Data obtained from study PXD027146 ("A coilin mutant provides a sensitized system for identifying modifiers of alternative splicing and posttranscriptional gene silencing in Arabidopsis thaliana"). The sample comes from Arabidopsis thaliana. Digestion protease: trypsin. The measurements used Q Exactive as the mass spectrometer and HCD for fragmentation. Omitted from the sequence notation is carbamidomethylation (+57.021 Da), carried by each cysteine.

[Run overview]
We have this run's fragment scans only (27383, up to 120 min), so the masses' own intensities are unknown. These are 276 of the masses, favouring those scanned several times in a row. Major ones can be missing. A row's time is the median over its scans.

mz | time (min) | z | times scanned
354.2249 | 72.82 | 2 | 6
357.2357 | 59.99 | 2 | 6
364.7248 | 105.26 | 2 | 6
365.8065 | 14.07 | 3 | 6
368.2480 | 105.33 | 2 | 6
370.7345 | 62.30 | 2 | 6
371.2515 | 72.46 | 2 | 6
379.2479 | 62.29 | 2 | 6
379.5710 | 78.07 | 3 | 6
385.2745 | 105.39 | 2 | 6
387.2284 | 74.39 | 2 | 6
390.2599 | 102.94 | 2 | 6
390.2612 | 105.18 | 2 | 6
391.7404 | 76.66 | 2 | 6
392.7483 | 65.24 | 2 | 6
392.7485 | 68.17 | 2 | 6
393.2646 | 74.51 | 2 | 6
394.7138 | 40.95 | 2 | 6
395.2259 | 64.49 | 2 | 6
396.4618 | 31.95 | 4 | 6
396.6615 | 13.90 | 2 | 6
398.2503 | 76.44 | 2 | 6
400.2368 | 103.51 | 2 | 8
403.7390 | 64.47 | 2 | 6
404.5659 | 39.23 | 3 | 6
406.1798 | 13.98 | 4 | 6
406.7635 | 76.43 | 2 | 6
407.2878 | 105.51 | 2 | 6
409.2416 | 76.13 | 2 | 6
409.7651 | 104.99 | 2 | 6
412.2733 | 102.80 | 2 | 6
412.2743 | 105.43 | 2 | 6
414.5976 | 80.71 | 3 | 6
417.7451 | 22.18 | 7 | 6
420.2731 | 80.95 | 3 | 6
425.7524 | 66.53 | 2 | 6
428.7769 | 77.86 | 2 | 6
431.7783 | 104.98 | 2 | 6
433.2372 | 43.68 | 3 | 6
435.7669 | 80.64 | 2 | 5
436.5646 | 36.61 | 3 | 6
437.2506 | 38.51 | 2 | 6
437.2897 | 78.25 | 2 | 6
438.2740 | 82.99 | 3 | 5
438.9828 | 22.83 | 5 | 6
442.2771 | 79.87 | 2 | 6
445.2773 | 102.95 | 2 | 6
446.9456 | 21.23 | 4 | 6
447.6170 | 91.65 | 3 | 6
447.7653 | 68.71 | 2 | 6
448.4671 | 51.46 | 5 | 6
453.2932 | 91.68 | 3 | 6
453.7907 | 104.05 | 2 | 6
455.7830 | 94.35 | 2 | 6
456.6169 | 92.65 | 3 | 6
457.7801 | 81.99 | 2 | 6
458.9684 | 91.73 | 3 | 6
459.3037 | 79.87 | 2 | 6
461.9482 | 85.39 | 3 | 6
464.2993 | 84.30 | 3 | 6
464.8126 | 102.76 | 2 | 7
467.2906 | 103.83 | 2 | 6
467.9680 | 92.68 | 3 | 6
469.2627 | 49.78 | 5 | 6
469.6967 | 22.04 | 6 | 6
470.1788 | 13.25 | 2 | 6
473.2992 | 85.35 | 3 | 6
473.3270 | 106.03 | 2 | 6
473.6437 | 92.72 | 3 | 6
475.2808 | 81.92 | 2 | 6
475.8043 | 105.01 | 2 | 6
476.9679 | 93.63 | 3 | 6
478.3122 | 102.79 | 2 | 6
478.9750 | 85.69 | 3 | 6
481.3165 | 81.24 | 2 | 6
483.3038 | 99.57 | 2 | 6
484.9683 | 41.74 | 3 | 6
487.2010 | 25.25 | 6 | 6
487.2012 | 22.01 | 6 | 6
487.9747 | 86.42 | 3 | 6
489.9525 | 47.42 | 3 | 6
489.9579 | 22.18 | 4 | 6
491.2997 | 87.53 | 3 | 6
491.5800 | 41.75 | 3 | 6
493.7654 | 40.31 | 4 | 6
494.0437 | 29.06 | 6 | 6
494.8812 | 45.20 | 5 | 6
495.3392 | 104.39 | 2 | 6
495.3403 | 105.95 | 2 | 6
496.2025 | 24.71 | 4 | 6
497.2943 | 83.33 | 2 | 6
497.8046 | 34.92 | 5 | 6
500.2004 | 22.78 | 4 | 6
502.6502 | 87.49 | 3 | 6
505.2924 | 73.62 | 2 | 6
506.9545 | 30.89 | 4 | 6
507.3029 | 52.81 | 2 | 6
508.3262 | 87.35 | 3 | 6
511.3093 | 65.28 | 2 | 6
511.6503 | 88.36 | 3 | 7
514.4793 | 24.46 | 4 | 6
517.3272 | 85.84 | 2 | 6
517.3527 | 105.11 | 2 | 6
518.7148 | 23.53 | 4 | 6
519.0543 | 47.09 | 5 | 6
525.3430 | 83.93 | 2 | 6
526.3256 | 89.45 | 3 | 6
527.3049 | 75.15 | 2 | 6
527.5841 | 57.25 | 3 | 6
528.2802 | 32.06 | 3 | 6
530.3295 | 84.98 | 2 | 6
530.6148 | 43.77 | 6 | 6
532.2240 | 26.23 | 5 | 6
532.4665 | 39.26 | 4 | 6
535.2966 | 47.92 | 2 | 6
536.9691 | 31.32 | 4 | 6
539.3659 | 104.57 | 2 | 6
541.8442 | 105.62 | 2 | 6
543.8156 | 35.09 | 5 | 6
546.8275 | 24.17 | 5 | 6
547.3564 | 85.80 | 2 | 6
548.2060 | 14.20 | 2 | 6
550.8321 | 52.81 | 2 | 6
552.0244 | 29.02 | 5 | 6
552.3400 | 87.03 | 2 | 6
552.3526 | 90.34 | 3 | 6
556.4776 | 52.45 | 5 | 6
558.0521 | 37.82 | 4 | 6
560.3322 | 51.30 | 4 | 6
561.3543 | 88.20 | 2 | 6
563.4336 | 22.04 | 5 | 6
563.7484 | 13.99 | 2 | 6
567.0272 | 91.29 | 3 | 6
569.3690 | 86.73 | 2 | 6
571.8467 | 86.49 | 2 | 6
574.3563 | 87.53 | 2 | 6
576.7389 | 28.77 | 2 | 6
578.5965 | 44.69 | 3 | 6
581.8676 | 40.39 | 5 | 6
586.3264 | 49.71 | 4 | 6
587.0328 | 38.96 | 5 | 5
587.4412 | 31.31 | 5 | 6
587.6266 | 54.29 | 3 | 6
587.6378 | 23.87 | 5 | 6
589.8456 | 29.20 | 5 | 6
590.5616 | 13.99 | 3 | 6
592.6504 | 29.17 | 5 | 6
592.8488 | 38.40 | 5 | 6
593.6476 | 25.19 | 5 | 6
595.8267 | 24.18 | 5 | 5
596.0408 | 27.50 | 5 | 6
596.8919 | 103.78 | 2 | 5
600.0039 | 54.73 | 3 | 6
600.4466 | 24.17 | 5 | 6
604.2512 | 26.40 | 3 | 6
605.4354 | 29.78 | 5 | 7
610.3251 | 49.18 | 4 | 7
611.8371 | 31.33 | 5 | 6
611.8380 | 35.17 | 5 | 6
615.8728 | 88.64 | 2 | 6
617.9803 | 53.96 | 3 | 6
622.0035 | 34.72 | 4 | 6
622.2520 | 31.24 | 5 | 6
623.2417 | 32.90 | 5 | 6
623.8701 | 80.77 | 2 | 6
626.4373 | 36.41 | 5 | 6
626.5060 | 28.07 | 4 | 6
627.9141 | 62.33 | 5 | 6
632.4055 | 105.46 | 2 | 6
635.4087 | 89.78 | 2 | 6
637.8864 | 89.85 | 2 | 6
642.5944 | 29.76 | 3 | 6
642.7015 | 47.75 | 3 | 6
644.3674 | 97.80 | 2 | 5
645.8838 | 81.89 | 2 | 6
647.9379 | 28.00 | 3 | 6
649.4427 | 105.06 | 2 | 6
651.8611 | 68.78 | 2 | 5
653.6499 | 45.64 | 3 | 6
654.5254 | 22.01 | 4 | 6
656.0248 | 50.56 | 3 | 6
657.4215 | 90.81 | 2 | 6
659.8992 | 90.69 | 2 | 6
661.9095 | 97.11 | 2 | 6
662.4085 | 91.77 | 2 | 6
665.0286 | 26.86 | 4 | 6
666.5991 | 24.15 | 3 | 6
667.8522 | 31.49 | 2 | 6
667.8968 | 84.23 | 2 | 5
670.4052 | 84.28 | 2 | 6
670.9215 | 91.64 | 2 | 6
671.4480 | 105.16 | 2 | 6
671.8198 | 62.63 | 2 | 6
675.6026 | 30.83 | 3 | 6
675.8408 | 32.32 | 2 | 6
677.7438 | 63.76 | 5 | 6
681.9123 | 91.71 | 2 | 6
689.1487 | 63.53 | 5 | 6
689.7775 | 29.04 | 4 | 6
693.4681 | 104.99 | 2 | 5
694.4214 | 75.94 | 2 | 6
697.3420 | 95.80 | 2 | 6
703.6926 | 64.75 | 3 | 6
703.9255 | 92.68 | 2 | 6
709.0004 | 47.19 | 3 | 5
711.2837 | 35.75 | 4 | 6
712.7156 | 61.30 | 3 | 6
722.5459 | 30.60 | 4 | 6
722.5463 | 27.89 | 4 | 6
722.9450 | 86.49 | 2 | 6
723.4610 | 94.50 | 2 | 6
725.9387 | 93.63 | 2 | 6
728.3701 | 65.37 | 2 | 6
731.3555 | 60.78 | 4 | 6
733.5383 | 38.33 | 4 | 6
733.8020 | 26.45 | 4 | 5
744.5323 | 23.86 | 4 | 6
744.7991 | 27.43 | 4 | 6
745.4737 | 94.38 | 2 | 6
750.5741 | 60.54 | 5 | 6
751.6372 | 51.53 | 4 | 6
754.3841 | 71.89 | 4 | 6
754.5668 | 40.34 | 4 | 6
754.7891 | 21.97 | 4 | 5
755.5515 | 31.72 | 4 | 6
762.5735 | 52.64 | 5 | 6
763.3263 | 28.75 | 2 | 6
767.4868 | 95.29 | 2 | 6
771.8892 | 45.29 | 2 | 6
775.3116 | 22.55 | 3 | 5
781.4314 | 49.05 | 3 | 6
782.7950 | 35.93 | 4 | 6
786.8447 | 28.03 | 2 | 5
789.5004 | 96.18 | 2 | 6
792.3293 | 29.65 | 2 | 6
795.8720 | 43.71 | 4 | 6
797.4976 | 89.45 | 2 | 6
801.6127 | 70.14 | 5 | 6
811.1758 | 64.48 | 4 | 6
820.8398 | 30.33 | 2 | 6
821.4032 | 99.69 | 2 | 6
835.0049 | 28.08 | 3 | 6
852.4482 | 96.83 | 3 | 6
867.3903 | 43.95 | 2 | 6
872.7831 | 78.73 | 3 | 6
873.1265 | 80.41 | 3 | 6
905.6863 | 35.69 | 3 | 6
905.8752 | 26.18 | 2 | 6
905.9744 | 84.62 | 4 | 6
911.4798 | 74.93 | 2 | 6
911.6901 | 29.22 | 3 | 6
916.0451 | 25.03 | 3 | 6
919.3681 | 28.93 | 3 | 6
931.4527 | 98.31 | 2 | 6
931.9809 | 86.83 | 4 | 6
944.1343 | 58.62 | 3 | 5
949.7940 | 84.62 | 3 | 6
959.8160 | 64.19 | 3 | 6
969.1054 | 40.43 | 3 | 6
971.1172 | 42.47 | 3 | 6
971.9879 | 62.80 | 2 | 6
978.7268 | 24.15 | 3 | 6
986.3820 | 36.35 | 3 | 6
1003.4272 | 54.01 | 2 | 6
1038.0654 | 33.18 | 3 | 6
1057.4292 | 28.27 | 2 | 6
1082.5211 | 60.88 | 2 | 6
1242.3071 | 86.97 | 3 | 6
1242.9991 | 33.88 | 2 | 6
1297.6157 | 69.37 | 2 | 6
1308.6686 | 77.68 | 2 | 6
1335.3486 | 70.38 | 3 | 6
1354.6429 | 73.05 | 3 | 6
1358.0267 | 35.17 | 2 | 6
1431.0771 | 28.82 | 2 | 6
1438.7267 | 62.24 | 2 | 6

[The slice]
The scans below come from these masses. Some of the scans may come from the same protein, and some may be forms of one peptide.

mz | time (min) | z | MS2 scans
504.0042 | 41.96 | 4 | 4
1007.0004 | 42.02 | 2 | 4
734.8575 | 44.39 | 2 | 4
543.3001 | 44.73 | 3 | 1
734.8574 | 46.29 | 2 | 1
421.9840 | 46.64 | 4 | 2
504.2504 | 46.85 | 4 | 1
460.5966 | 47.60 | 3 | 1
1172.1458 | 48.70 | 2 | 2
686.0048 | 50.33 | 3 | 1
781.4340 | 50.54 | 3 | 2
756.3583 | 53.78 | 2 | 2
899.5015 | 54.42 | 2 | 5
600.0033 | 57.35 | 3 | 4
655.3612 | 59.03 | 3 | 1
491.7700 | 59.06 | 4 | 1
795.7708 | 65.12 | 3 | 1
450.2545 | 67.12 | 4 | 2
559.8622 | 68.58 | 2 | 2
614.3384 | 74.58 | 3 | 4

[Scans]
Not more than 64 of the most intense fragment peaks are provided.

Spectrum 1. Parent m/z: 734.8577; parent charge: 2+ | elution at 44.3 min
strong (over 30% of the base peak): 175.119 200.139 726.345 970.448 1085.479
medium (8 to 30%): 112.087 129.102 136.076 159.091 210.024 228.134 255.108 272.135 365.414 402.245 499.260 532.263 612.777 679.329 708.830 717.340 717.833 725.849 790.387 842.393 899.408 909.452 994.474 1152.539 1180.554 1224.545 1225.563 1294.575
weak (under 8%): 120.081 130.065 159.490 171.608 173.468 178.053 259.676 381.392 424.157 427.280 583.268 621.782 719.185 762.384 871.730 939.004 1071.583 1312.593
Candidates, best first:
#1 NLRDAGYFGWNR: secure, 99%
From: hypothetical protein (AT9943_LOCUS17021, A0A7G2F1H0)
What each peak is:
- imm(R-NH3), 112.09
- imm(F), 120.08
- imm(Y), 136.08
- imm(W), 159.09
- y1+, 175.12
- a2+, 200.14
- b2+, 228.13
- y2-NH3+, 272.14
- b4+, 499.26
- y4+, 532.26
- y10-NH3++, 612.78
- y5+, 679.33
- precursor-H2O++, 725.85
- precursor-NH3++, 726.35
- a7+, 762.38
- b7+, 790.39
- y6+, 842.39
- y7+, 899.41
- y8+, 970.45
- b9+, 994.47
- y9+, 1085.48
- b10+, 1180.55
- y10-NH3+, 1224.55

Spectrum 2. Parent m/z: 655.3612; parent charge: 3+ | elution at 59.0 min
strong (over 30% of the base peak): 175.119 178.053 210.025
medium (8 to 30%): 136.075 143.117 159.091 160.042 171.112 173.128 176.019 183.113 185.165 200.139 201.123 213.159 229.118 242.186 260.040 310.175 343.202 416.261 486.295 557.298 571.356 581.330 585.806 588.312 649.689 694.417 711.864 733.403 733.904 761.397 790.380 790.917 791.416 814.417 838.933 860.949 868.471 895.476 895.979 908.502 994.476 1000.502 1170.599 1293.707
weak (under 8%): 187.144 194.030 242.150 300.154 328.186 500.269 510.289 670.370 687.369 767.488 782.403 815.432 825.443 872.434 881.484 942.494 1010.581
Against scan 1, this peptide measures about 495.36 Da heavier. Recurring here: scan 1's b7+, b9+ and y1+.
Candidates, best first:
#1 NLRDAGYFGWNRLLLR: probable, 90%
From: hypothetical protein (AT9943_LOCUS17021, A0A7G2F1H0)
What each peak is:
- imm(Y), 136.08
- imm(W), 159.09
- y1+, 175.12
- a2+, 200.14
- precursor-NH3+++, 649.69
- y12++, 733.40
- y12++ iso1, 733.90
- y6-NH3+, 767.49
- b7+, 790.38
- y13++, 790.92
- y13++ iso1, 791.42
- b14++, 838.93
- b15++, 895.48
- b15++ iso1, 895.98
- b9+, 994.48
- y8-NH3+, 1010.58
Looks chimeric with: VAEEKLGSQLDVLASIKY (3+), giving b2+ 171.11, b3+ 300.15, y2+ 310.18, y4+ 510.29, y5+ 581.33, b6+ 670.37, y8+ 908.50, b11+ 1170.60, y12+ 1293.71

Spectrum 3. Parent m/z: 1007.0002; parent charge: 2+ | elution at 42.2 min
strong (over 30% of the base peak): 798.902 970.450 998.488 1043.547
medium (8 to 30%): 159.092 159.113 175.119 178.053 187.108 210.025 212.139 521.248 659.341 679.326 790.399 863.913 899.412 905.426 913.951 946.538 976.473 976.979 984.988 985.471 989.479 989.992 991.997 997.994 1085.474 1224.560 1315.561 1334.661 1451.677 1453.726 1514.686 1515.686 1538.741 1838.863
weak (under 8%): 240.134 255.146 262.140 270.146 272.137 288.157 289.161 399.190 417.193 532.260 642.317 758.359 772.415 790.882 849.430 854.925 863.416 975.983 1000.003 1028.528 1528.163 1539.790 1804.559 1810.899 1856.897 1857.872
Relative to scan 1, this peptide measures about 544.28 Da heavier. Shared peaks include that scan's y1+, y4+, y5+, y7+, y8+ and y9+. Moved by the same mass: that scan's b2+ to 772.42 (b7+ here), b4+ to 1043.55 (b9+ here), b7+ to 1334.66 (b12+ here), b9+ to 1538.74 (b14+ here).
Candidates, best first:
#1 SVTEKNLRDAGYFGWNR: secure, 99%
From: hypothetical protein (AT9943_LOCUS17021, A0A7G2F1H0)
What each peak is:
- imm(W), 159.09
- a2+, 159.11
- y1+, 175.12
- b2+, 187.11
- b3-H2O+, 270.15
- y2-NH3+, 272.14
- b3+, 288.16
- y2+, 289.16
- b4-H2O+, 399.19
- b4+, 417.19
- y4+, 532.26
- b6-NH3+, 642.32
- b6+, 659.34
- y5+, 679.33
- b7+, 772.42
- y13-NH3++, 790.40
- y13++, 798.90
- y14-NH3++, 854.93
- y14++, 863.42
- y14++ iso1, 863.91
- y7+, 899.41
- y15-NH3++, 905.43
- y15++, 913.95
- y8+, 970.45
- precursor-H2O++, 997.99
- precursor-NH3++, 998.49
- b9+, 1043.55
- y9+, 1085.47
- y10-NH3+, 1224.56
- b12+, 1334.66
- y12-NH3+, 1451.68
- b14+, 1538.74
- b16+, 1838.86

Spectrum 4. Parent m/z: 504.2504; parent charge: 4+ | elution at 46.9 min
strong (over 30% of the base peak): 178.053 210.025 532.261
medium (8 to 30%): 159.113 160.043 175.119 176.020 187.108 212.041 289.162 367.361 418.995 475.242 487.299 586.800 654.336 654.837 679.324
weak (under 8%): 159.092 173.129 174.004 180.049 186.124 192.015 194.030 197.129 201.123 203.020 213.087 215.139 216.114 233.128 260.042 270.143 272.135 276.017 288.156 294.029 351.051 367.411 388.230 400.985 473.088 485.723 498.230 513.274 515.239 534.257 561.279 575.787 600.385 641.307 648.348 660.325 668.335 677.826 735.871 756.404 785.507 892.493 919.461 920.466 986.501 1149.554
Compared with scan 3, the neutral mass is about 0.99 Da heavier. Recurring here: that scan's b2+, b3+, y1+, y2+, y4+ and y5+. Shifted by that mass: scan 3's b6+ to 660.33.
Candidates, best first:
#1 SVTEKN(deam)LRDAGYFGWNR: probable, 95%
From: hypothetical protein (AT9943_LOCUS17021, A0A7G2F1H0)
What each peak is:
- imm(W), 159.09
- a2+, 159.11
- y1+, 175.12
- b2+, 187.11
- b3-H2O+, 270.14
- y2-NH3+, 272.14
- b3+, 288.16
- y2+, 289.16
- y3+, 475.24
- y8++, 485.72
- y4-NH3+, 515.24
- y4+, 532.26
- b11++, 586.80
- b6+, 660.33
- b12++, 668.34
- y5+, 679.32

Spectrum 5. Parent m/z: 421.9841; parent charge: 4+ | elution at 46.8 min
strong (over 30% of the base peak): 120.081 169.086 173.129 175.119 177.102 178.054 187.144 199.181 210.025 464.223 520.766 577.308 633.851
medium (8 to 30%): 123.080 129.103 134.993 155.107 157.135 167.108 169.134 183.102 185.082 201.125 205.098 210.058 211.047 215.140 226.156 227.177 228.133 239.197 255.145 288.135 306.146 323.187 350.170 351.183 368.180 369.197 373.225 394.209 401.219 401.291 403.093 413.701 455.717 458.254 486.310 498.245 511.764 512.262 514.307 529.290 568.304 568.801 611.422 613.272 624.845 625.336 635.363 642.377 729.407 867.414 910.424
Candidates, best first:
#1 GFTIILLTGRDEGHR: secure, 99%
From: hypothetical protein (AT9943_LOCUS17021, A0A7G2F1H0)
What each peak is:
- imm(F), 120.08
- y1+, 175.12
- a2+, 177.10
- TI-CO internal, 187.14
- II-CO internal, 199.18
- b2+, 205.10
- TI internal, 215.14
- II internal, 227.18
- b3-H2O+, 288.14
- b3+, 306.15
- y3+, 369.20
- b4-H2O+, 401.22
- y7++, 413.70
- y8-NH3++, 455.72
- y8++, 464.22
- y4+, 498.25
- y9-H2O++, 511.76
- y9-H2O++ iso1, 512.26
- b5-H2O+, 514.31
- y9++, 520.77
- y10-H2O++, 568.30
- y10-NH3++, 568.80
- y10++, 577.31
- y5+, 613.27
- y11-H2O++, 624.85
- y11-NH3++, 625.34
- y11++, 633.85
- y8-NH3+, 910.42

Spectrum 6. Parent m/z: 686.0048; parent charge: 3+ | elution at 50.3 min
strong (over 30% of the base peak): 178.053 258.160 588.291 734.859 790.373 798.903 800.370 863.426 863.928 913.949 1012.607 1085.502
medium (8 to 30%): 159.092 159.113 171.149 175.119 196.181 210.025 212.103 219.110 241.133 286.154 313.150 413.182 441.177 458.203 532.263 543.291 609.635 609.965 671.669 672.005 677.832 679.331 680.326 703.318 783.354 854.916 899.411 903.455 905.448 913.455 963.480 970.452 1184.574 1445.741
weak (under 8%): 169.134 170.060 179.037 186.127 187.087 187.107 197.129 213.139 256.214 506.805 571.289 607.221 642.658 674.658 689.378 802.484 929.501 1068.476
Against scan 3, this peptide measures about 43.01 Da heavier. The peaks in common include that scan's y1+, y4+, y5+, y7+, y8+, y13++, y14++ and y15++.
Candidates, best first:
#1 (carb)-SVTEKNLRDAGYFGWNR: probable, 85%
#2 other: outside chance, 15%
From: hypothetical protein (AT9943_LOCUS17021, A0A7G2F1H0)
What each peak is:
- imm(W), 159.09
- y1+, 175.12
- b2-H2O+, 212.10
- b3-H2O+, 313.15
- y6-NH3++, 413.18
- y4+, 532.26
- b5+, 588.29
- y15+++, 609.64
- y15+++ iso1, 609.97
- y16+++, 642.66
- y11++, 677.83
- y5+, 679.33
- precursor-NH3+++, 680.33
- y12++, 734.86
- y13++, 798.90
- y14-NH3++, 854.92
- y14++, 863.43
- y14++ iso1, 863.93
- y7+, 899.41
- y15++, 913.95
- y16++, 963.48
- y8+, 970.45

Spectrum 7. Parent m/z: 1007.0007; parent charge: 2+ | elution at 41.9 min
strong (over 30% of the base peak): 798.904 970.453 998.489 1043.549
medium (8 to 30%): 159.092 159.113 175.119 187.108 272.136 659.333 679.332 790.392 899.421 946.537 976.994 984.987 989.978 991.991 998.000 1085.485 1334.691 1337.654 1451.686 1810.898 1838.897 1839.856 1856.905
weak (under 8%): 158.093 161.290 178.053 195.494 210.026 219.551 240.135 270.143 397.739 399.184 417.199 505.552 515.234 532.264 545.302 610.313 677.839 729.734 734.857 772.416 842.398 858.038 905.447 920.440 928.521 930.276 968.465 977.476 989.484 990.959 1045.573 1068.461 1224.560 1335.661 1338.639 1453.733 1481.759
The same precursor as scan 3 and at about the same time. Shared peaks include scan 3's b16+, y1+, y4+, y5+, y7+, y8+, y9+ and y13++.
Candidates, best first:
#1 SVTEKNLRDAGYFGWNR: secure, 99%
From: hypothetical protein (AT9943_LOCUS17021, A0A7G2F1H0)
What each peak is:
- y1-NH3+, 158.09
- imm(W), 159.09
- a2+, 159.11
- y1+, 175.12
- b2+, 187.11
- b3-H2O+, 270.14
- y2-NH3+, 272.14
- b4-H2O+, 399.18
- b4+, 417.20
- y4-NH3+, 515.23
- y4+, 532.26
- b5+, 545.30
- b6+, 659.33
- y11++, 677.84
- y5+, 679.33
- y12++, 734.86
- b7+, 772.42
- y13-NH3++, 790.39
- y13++, 798.90
- y6+, 842.40
- y7+, 899.42
- y15-NH3++, 905.45
- b8+, 928.52
- y8+, 970.45
- precursor-H2O++, 998.00
- precursor-NH3++, 998.49
- b9+, 1043.55
- y9-NH3+, 1068.46
- y9+, 1085.49
- y10-NH3+, 1224.56
- b12+, 1334.69
- y11-NH3+, 1337.65
- y12-NH3+, 1451.69
- b13+, 1481.76
- a16+, 1810.90
- b16+, 1838.90

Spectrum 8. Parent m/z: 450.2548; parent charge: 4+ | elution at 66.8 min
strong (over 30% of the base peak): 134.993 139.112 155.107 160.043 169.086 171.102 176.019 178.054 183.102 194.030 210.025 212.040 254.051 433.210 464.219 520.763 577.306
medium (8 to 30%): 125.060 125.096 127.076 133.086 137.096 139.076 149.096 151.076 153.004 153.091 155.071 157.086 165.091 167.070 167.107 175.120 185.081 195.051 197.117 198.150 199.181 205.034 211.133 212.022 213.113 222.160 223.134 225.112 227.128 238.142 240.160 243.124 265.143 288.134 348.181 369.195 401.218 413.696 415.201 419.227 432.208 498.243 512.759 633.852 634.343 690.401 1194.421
Against scan 5, the neutral mass is about 113.08 Da heavier. The peaks in common include scan 5's y1+, y3+, y4+, y7++, y8++, y9++, y10++ and y11++. Shifted by that mass: scan 5's b3+ to 419.23 (b4+ here).
Candidates, best first:
#1 LGFTIILLTGRDEGHR: secure, 99%
From: hypothetical protein (AT9943_LOCUS17021, A0A7G2F1H0)
What each peak is:
- y1+, 175.12
- y3+, 369.20
- b4-H2O+, 401.22
- y7++, 413.70
- b4+, 419.23
- y8++, 464.22
- y4+, 498.24
- y9++, 520.76
- y10++, 577.31
- y11++, 633.85
- y12++, 690.40

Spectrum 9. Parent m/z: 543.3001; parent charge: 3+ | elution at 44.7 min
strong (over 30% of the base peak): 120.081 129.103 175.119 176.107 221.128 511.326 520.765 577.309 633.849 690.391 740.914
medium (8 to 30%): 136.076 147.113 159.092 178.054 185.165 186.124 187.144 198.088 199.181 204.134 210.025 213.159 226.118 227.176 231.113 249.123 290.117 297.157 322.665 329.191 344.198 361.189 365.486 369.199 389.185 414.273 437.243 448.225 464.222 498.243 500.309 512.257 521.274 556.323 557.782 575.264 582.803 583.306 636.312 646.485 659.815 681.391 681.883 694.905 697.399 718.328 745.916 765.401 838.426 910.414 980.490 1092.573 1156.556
Against scan 5, this peptide measures about 57.03 Da lighter. The peaks in common include scan 5's y1+, y3+, y4+, y8++, y9++, y10++ and y11++. Shifted by that mass: scan 5's b3+ to 249.12 (b2+ here).
Candidates, best first:
#1 FTIILLTGRDEGHR: secure, 99%
From: hypothetical protein (AT9943_LOCUS17021, A0A7G2F1H0)
What each peak is:
- imm(F), 120.08
- y1+, 175.12
- II-CO internal, 199.18
- a2+, 221.13
- II internal, 227.18
- b2-H2O+, 231.11
- b2+, 249.12
- b3-H2O+, 344.20
- y3+, 369.20
- y8++, 464.22
- y4+, 498.24
- y9-NH3++, 512.26
- y9++, 520.77
- y10++, 577.31
- y11++, 633.85
- y12-H2O++, 681.39
- y12-NH3++, 681.88
- y12++, 690.39
- y13++, 740.91
- y8-NH3+, 910.41

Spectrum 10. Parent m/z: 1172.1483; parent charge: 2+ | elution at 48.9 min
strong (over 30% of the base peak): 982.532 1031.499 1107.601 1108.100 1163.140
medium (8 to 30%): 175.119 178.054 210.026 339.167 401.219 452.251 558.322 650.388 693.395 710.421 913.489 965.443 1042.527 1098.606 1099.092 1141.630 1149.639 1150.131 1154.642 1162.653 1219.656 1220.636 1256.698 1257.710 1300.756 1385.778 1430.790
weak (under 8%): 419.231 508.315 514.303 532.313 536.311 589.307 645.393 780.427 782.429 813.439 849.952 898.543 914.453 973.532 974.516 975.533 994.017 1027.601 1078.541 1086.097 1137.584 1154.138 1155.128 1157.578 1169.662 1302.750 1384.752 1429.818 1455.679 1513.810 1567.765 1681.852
Candidates, best first:
#1 LGFTIILLTGRDEGHRSVTEK at M+1: probable, 90%
From: hypothetical protein (AT9943_LOCUS17021, A0A7G2F1H0)
What each peak is:
- b4-H2O+, 401.22
- b4+, 419.23
- b5-H2O+, 514.30
- b5+, 532.31
- b6+, 645.39
- y8+, 913.49
- y9+, 1042.53
- b20++, 1098.61
- precursor-H2O++, 1162.65
- precursor-NH3++, 1163.14
- b12+, 1300.76
- b13+, 1429.82
- y14-NH3+, 1567.77

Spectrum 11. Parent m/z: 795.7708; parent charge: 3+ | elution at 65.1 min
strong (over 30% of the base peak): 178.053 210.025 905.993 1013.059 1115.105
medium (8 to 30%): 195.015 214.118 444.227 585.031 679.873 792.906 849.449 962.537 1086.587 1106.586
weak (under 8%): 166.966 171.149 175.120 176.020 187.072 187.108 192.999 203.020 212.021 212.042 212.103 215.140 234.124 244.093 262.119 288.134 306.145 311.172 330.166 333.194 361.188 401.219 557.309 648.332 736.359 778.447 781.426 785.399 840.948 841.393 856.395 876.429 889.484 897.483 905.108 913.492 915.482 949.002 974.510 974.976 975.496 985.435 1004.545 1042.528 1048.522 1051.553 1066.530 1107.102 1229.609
Candidates, best first:
#1 (carb)-LGFTIILLTGRDEGHRSVTEK: probable, 85%
#2 other: outside chance, 15%
From: hypothetical protein (AT9943_LOCUS17021, A0A7G2F1H0)
What each peak is:
- b2+, 214.12
- GFT-H2O internal, 288.13
- GFT internal, 306.15
- VTE internal, 330.17
- a3+, 333.19
- b3+, 361.19
- b4-H2O+, 444.23
- b5-H2O+, 557.31
- y11-H2O++, 648.33
- y13++, 736.36
- y14++, 792.91
- y15-NH3++, 840.95
- y15++, 849.45
- y16-NH3++, 897.48
- y16++, 905.99
- y8+, 913.49
- y17++, 962.54
- y18-NH3++, 1004.55
- y18++, 1013.06
- y9+, 1042.53
- y19++, 1086.59
- y20-NH3++, 1106.59
- y20++, 1115.11

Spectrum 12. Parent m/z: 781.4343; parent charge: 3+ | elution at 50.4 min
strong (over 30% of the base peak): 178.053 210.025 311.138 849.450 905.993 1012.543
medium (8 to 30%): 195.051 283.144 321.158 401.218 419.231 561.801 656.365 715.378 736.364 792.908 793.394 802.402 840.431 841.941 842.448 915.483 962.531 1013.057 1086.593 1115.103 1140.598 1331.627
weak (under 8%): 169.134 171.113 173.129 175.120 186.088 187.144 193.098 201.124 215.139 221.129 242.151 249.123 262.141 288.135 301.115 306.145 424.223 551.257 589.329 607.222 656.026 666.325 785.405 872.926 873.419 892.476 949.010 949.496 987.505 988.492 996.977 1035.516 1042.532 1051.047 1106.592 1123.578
Compared with scan 11, this peptide measures about 43.01 Da lighter. The peaks in common include scan 11's y13++, y14++, y15++, y16++, y17++, y18++, y19++ and y20++. Moved by the same mass: that scan's b2+ to 171.11.
Candidates, best first:
#1 LGFTIILLTGRDEGHRSVTEK: probable, 90%
From: hypothetical protein (AT9943_LOCUS17021, A0A7G2F1H0)
What each peak is:
- b2+, 171.11
- GFT-H2O internal, 288.14
- GFT internal, 306.15
- b4-H2O+, 401.22
- b4+, 419.23
- y13++, 736.36
- y14++, 792.91
- y15++, 849.45
- y16++, 905.99
- y17++, 962.53
- y18++, 1013.06
- y9+, 1042.53
- y19++, 1086.59
- y20-NH3++, 1106.59
- y20++, 1115.10
Looks chimeric with: FYIQPLSPTEAAAR (2+), giving y1+ 175.12, b2+ 311.14, b3+ 424.22, y7+ 715.38, y8+ 802.40, y10+ 1012.54, y11+ 1140.60

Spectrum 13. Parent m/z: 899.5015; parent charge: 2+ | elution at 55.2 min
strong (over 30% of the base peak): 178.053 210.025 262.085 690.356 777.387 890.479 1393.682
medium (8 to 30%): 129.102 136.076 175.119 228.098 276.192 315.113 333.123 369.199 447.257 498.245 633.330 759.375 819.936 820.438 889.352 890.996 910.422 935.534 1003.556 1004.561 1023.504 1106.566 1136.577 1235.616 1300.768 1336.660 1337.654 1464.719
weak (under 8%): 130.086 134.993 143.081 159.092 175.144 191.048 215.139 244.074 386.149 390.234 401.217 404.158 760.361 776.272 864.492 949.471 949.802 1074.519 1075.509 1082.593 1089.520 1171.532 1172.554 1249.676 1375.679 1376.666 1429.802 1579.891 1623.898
Same neutral mass as scan 8, at another charge, but 12 min earlier. Recurring here: that scan's y1+, y3+ and y4+.
Candidates, best first:
#1 LGFTIILLTGRDEGHR: uncertain, 60%
#2 other: uncertain, 40%
From: hypothetical protein (AT9943_LOCUS17021, A0A7G2F1H0), if the peptide is right
What each peak is:
- y1+, 175.12
- y3+, 369.20
- b4-H2O+, 401.22
- y4+, 498.25
- precursor-NH3++, 891.00
- y8-NH3+, 910.42
- y9-NH3+, 1023.50
- y10-NH3+, 1136.58
- y11-NH3+, 1249.68
- b12+, 1300.77
- b13+, 1429.80
- b15+, 1623.90

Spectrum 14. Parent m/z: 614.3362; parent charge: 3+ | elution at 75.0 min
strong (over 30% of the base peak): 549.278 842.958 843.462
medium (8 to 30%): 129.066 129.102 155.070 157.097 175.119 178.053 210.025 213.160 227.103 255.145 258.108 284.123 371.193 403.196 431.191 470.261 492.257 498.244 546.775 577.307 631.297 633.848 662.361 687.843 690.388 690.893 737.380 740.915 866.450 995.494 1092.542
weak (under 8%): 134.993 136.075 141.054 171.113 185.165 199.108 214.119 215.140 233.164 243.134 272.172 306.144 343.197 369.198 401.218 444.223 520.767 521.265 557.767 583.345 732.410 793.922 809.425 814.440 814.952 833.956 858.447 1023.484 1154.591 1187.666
Against scan 8, this peptide measures about 43.00 Da heavier. The peaks in common include scan 8's y1+, y3+, y4+, y9++, y10++, y11++ and y12++.
Candidates, best first:
#1 (carb)-LGFTIILLTGRDEGHR: probable, 85%
#2 other: outside chance, 15%
From: hypothetical protein (AT9943_LOCUS17021, A0A7G2F1H0)
What each peak is:
- a1+, 129.10
- b1+, 157.10
- y1+, 175.12
- b2+, 214.12
- GFT internal, 306.14
- y3+, 369.20
- b4-H2O+, 444.22
- y4+, 498.24
- y9++, 520.77
- y9++ iso1, 521.27
- y10++, 577.31
- y11++, 633.85
- y12++, 690.39
- y12++ iso1, 690.89
- y13-NH3++, 732.41
- y13++, 740.92
- y14++, 814.44
- b15++, 833.96
- y15++, 842.96
- y15++ iso1, 843.46
- y9-NH3+, 1023.48

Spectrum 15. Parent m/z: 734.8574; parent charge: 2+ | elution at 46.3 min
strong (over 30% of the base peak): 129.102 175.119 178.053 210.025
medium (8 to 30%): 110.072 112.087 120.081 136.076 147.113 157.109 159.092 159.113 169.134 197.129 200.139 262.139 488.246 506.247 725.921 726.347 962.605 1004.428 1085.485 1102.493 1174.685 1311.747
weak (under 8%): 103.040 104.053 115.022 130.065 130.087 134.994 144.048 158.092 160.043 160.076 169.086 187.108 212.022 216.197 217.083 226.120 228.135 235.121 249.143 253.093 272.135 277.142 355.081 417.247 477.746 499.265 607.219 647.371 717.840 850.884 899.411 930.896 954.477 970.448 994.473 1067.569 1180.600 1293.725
The same precursor as scan 1, but 2 min later. Recurring here: that scan's b2+, b4+, b9+, y1+, y7+, y8+ and y9+.
Candidates, best first:
#1 NLRDAGYFGWNR: secure, 99%
From: hypothetical protein (AT9943_LOCUS17021, A0A7G2F1H0)
What each peak is:
- imm(R-NH3), 112.09
- imm(F), 120.08
- imm(Y), 136.08
- y1-H2O+, 157.11
- y1-NH3+, 158.09
- imm(W), 159.09
- y1+, 175.12
- a2+, 200.14
- b2+, 228.14
- y2-NH3+, 272.14
- b4+, 499.27
- precursor-NH3++, 726.35
- y7+, 899.41
- y8+, 970.45
- b9+, 994.47
- y9+, 1085.49
Looks chimeric with: RHPDYSVVLLLR (2+), giving b4+ 506.25, b8+ 954.48, y8+ 962.61, b9+ 1067.57, y10+ 1174.69, b11+ 1293.73, y11+ 1311.75

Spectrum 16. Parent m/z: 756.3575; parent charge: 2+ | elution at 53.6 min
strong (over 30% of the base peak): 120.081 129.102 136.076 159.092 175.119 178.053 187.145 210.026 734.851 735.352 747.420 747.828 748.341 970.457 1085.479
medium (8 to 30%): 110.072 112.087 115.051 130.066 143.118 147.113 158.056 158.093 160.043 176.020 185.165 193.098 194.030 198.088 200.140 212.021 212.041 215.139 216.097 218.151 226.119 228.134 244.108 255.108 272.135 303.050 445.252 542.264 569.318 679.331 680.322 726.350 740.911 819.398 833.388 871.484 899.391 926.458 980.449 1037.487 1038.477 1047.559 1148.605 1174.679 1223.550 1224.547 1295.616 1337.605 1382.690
Candidates, best first:
#1 (carb)-NLRDAGYFGWNR: outside chance, 35%
#2 other: favoured, 65%
From: hypothetical protein (AT9943_LOCUS17021, A0A7G2F1H0), if the peptide is right
What each peak is:
- imm(R-NH3), 112.09
- imm(F), 120.08
- imm(Y), 136.08
- b1+, 158.06
- y1-NH3+, 158.09
- imm(W), 159.09
- y1+, 175.12
- y2-NH3+, 272.14
- b4+, 542.26
- y5+, 679.33
- b7+, 833.39
- y8+, 970.46
- b8+, 980.45
- b9+, 1037.49
- y9+, 1085.48
- b10+, 1223.55
- y10-NH3+, 1224.55
- b11+, 1337.61

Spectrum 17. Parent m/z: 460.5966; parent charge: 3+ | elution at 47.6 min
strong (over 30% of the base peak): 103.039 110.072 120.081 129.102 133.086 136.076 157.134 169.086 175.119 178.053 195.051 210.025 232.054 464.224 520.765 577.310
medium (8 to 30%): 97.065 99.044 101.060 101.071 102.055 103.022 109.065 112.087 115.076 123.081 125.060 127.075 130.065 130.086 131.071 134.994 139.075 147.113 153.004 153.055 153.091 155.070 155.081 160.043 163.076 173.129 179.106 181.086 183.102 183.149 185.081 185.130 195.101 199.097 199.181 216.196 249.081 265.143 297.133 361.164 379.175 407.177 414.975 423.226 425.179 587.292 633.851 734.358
Compared with scan 9, this peptide measures about 248.11 Da lighter. Recurring here: scan 9's y1+, y8++, y9++, y10++ and y11++.
Candidates, best first:
#1 IILLTGRDEGHR: probable, 85%
#2 other: outside chance, 15%
From: hypothetical protein (AT9943_LOCUS17021, A0A7G2F1H0)
What each peak is:
- imm(E), 102.06
- imm(H), 110.07
- imm(R-NH3), 112.09
- y1+, 175.12
- a2+, 199.18
- y8++, 464.22
- y9++, 520.77
- y10++, 577.31
- y11++, 633.85

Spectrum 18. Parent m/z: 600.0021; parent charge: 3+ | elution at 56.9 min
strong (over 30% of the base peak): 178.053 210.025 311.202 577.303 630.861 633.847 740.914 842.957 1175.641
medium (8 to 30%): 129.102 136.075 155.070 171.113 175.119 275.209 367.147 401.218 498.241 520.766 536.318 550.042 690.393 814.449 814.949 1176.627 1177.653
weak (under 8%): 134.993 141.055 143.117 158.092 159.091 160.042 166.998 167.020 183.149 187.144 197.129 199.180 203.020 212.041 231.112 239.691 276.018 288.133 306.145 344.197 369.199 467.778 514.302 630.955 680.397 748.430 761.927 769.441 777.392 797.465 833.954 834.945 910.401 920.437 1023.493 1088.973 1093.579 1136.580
The same neutral mass as scan 8, at another charge, but 10 min earlier. The peaks in common include that scan's y1+, y3+, y4+, y9++, y10++, y11++ and y12++.
Candidates, best first:
#1 LGFTIILLTGRDEGHR: secure, 99%
From: hypothetical protein (AT9943_LOCUS17021, A0A7G2F1H0)
What each peak is:
- a2+, 143.12
- y1-NH3+, 158.09
- b2+, 171.11
- y1+, 175.12
- GFT-H2O internal, 288.13
- GFT internal, 306.15
- y3+, 369.20
- b4-H2O+, 401.22
- y4+, 498.24
- b5-H2O+, 514.30
- y9++, 520.77
- y10++, 577.30
- y11++, 633.85
- y12++, 690.39
- y13++, 740.91
- y14++, 814.45
- y14++ iso1, 814.95
- y15-H2O++, 833.95
- y15++, 842.96
- y9-NH3+, 1023.49
- y10-NH3+, 1136.58

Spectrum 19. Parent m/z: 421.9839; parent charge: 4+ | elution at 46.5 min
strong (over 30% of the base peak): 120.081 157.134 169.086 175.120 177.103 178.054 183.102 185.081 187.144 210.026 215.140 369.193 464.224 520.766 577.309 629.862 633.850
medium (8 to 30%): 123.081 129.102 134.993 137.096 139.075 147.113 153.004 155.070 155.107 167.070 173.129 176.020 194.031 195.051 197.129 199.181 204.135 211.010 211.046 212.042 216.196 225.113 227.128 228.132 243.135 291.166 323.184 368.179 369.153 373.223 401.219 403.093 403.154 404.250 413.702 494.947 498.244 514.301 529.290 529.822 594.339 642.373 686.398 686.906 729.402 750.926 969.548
Same precursor as scan 5 and at about the same time. Shared peaks include that scan's y1+, y4+, y7++, y8++, y9++, y10++ and y11++.
Candidates, best first:
#1 GFTIILLTGRDEGHR: secure, 99%
From: hypothetical protein (AT9943_LOCUS17021, A0A7G2F1H0)
What each peak is:
- imm(F), 120.08
- y1+, 175.12
- a2+, 177.10
- b4-H2O+, 401.22
- y7++, 413.70
- y8++, 464.22
- y4+, 498.24
- b5-H2O+, 514.30
- y9++, 520.77
- y10++, 577.31
- b11++, 594.34
- y11++, 633.85

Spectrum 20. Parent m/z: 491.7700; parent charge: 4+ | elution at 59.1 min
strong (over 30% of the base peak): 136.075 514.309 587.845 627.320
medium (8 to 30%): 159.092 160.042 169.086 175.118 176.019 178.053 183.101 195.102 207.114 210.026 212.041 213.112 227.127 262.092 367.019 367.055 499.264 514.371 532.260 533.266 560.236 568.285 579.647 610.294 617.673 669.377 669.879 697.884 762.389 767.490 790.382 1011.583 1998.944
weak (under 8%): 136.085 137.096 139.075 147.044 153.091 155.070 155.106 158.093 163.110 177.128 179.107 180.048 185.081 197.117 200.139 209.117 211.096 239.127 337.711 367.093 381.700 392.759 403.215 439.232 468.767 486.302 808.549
Compared with scan 1, the neutral mass is about 495.35 Da heavier. Recurring here: that scan's b4+, b7+ and y1+.
Candidates, best first:
#1 NLRDAGYFGWNRLLLR: secure, 99%
From: hypothetical protein (AT9943_LOCUS17021, A0A7G2F1H0)
What each peak is:
- imm(Y), 136.08
- y1-NH3+, 158.09
- imm(W), 159.09
- y1+, 175.12
- a2+, 200.14
- y6++, 392.76
- b4+, 499.26
- y8++, 514.31
- y4+, 514.37
- y14+++, 579.65
- y9++, 587.85
- b6-NH3+, 610.29
- b6+, 627.32
- y10++, 669.38
- y10++ iso1, 669.88
- y11++, 697.88
- a7+, 762.39
- y6-NH3+, 767.49
- b7+, 790.38

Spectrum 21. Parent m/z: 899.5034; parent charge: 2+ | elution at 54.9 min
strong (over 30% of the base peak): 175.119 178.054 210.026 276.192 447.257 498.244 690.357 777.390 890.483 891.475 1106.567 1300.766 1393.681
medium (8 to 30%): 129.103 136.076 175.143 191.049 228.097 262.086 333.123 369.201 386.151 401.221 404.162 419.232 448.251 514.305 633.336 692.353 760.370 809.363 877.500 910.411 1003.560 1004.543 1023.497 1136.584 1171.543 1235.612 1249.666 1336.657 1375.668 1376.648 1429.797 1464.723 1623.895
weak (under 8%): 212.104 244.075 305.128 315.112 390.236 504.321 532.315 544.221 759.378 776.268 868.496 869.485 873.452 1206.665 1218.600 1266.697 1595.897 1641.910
Same neutral mass as scan 8, in a different charge state, but 12 min earlier. Shared peaks include scan 8's b4+, y1+, y3+ and y4+.
Candidates, best first:
#1 LGFTIILLTGRDEGHR: probable, 90%
From: hypothetical protein (AT9943_LOCUS17021, A0A7G2F1H0)
What each peak is:
- y1+, 175.12
- y3+, 369.20
- b4-H2O+, 401.22
- b4+, 419.23
- y4+, 498.24
- a5+, 504.32
- b5-H2O+, 514.31
- b5+, 532.32
- y7-NH3+, 809.36
- y8-NH3+, 910.41
- y9-NH3+, 1023.50
- y10-NH3+, 1136.58
- y11-NH3+, 1249.67
- y11+, 1266.70
- b12+, 1300.77
- b13+, 1429.80
- a15+, 1595.90
- b15+, 1623.90

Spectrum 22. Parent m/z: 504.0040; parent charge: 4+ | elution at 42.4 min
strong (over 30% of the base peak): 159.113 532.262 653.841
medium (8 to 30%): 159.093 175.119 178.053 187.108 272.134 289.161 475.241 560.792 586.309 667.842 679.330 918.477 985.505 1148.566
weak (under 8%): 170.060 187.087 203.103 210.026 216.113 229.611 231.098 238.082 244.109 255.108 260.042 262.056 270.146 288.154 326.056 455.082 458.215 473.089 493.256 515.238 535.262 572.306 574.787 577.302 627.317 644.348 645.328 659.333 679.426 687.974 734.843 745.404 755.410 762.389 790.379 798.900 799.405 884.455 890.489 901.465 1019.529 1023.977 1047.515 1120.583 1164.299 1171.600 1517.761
Same neutral mass as scan 7, at another charge. Recurring here: scan 7's b2+, b6+, y1+, y4+, y5+ and y13++.
Candidates, best first:
#1 SVTEKNLRDAGYFGWNR: secure, 99%
From: hypothetical protein (AT9943_LOCUS17021, A0A7G2F1H0)
What each peak is:
- imm(W), 159.09
- a2+, 159.11
- y1+, 175.12
- b2+, 187.11
- TE-CO internal, 203.10
- GW-CO internal, 216.11
- y3-NH3++, 229.61
- TE internal, 231.10
- GW internal, 244.11
- b3-H2O+, 270.15
- y2-NH3+, 272.13
- b3+, 288.15
- y2+, 289.16
- y3-NH3+, 458.22
- y3+, 475.24
- y4-NH3+, 515.24
- y4+, 532.26
- b11-H2O++, 577.30
- b11++, 586.31
- b6+, 659.33
- b12++, 667.84
- y5+, 679.33
- y13++, 798.90
- y13++ iso1, 799.41
- b11+, 1171.60

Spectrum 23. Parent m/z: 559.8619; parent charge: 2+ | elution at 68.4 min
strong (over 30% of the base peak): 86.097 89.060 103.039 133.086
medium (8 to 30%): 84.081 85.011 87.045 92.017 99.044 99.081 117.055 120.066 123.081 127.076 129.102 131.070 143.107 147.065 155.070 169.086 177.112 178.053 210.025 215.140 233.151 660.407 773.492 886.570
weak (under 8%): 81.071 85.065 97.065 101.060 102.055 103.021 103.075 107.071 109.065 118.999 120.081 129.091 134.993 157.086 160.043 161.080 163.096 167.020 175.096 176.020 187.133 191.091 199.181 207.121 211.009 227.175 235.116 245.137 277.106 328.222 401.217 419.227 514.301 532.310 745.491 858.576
Candidates, best first:
#1 KLGFTIILLT: favoured, 70%
#2 other: outside chance, 30%
From: hypothetical protein (AT9943_LOCUS17021, A0A7G2F1H0), if the peptide is right
What each peak is:
- imm(K-NH3), 84.08
- imm(L/I), 86.10
- y1-H2O+, 102.06
- y1+, 120.07
- imm(F), 120.08
- y2-H2O+, 215.14
- y2+, 233.15
- y3-H2O+, 328.22
- LGFT internal, 419.23
- b6+, 660.41
- a7+, 745.49
- b7+, 773.49
- a8+, 858.58
- b8+, 886.57

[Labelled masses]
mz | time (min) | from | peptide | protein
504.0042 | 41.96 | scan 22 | SVTEKNLRDAGYFGWNR | hypothetical protein (A0A7G2F1H0)
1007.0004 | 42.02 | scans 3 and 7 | SVTEKNLRDAGYFGWNR | hypothetical protein (A0A7G2F1H0)
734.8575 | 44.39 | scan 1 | NLRDAGYFGWNR | hypothetical protein (A0A7G2F1H0)
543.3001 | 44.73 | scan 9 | FTIILLTGRDEGHR | hypothetical protein (A0A7G2F1H0)
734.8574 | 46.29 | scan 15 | NLRDAGYFGWNR | hypothetical protein (A0A7G2F1H0)
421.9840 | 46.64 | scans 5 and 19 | GFTIILLTGRDEGHR | hypothetical protein (A0A7G2F1H0)
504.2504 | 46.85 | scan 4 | SVTEKN(deam)LRDAGYFGWNR | hypothetical protein (A0A7G2F1H0)
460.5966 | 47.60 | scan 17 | IILLTGRDEGHR | hypothetical protein (A0A7G2F1H0)
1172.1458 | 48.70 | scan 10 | LGFTIILLTGRDEGHRSVTEK at M+1 | hypothetical protein (A0A7G2F1H0)
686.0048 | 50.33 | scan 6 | (carb)-SVTEKNLRDAGYFGWNR | hypothetical protein (A0A7G2F1H0)
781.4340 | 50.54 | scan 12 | LGFTIILLTGRDEGHRSVTEK | hypothetical protein (A0A7G2F1H0)
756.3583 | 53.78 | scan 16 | (carb)-NLRDAGYFGWNR (only a guess) | hypothetical protein (A0A7G2F1H0), if the peptide is right
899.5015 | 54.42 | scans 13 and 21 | LGFTIILLTGRDEGHR | hypothetical protein (A0A7G2F1H0)
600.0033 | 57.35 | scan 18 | LGFTIILLTGRDEGHR | hypothetical protein (A0A7G2F1H0)
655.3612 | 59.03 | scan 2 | NLRDAGYFGWNRLLLR | hypothetical protein (A0A7G2F1H0)
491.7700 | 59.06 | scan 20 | NLRDAGYFGWNRLLLR | hypothetical protein (A0A7G2F1H0)
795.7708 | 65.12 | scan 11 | (carb)-LGFTIILLTGRDEGHRSVTEK | hypothetical protein (A0A7G2F1H0)
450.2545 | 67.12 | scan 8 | LGFTIILLTGRDEGHR | hypothetical protein (A0A7G2F1H0)
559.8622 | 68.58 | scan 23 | KLGFTIILLT (uncertain) | hypothetical protein (A0A7G2F1H0), if the peptide is right
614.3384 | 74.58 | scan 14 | (carb)-LGFTIILLTGRDEGHR | hypothetical protein (A0A7G2F1H0)

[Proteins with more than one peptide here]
- Scans 1, 2, 3, 4, 5, 6, 7, 8, 9, 10, 11, 12, 14, 15, 17, 18, 19, 20, 21 and 22: 8 peptides of hypothetical protein (AT9943_LOCUS17021, A0A7G2F1H0). These scans cover residues 162-198 of its 501 residues. Scans 13, 16 and 23 may belong here too.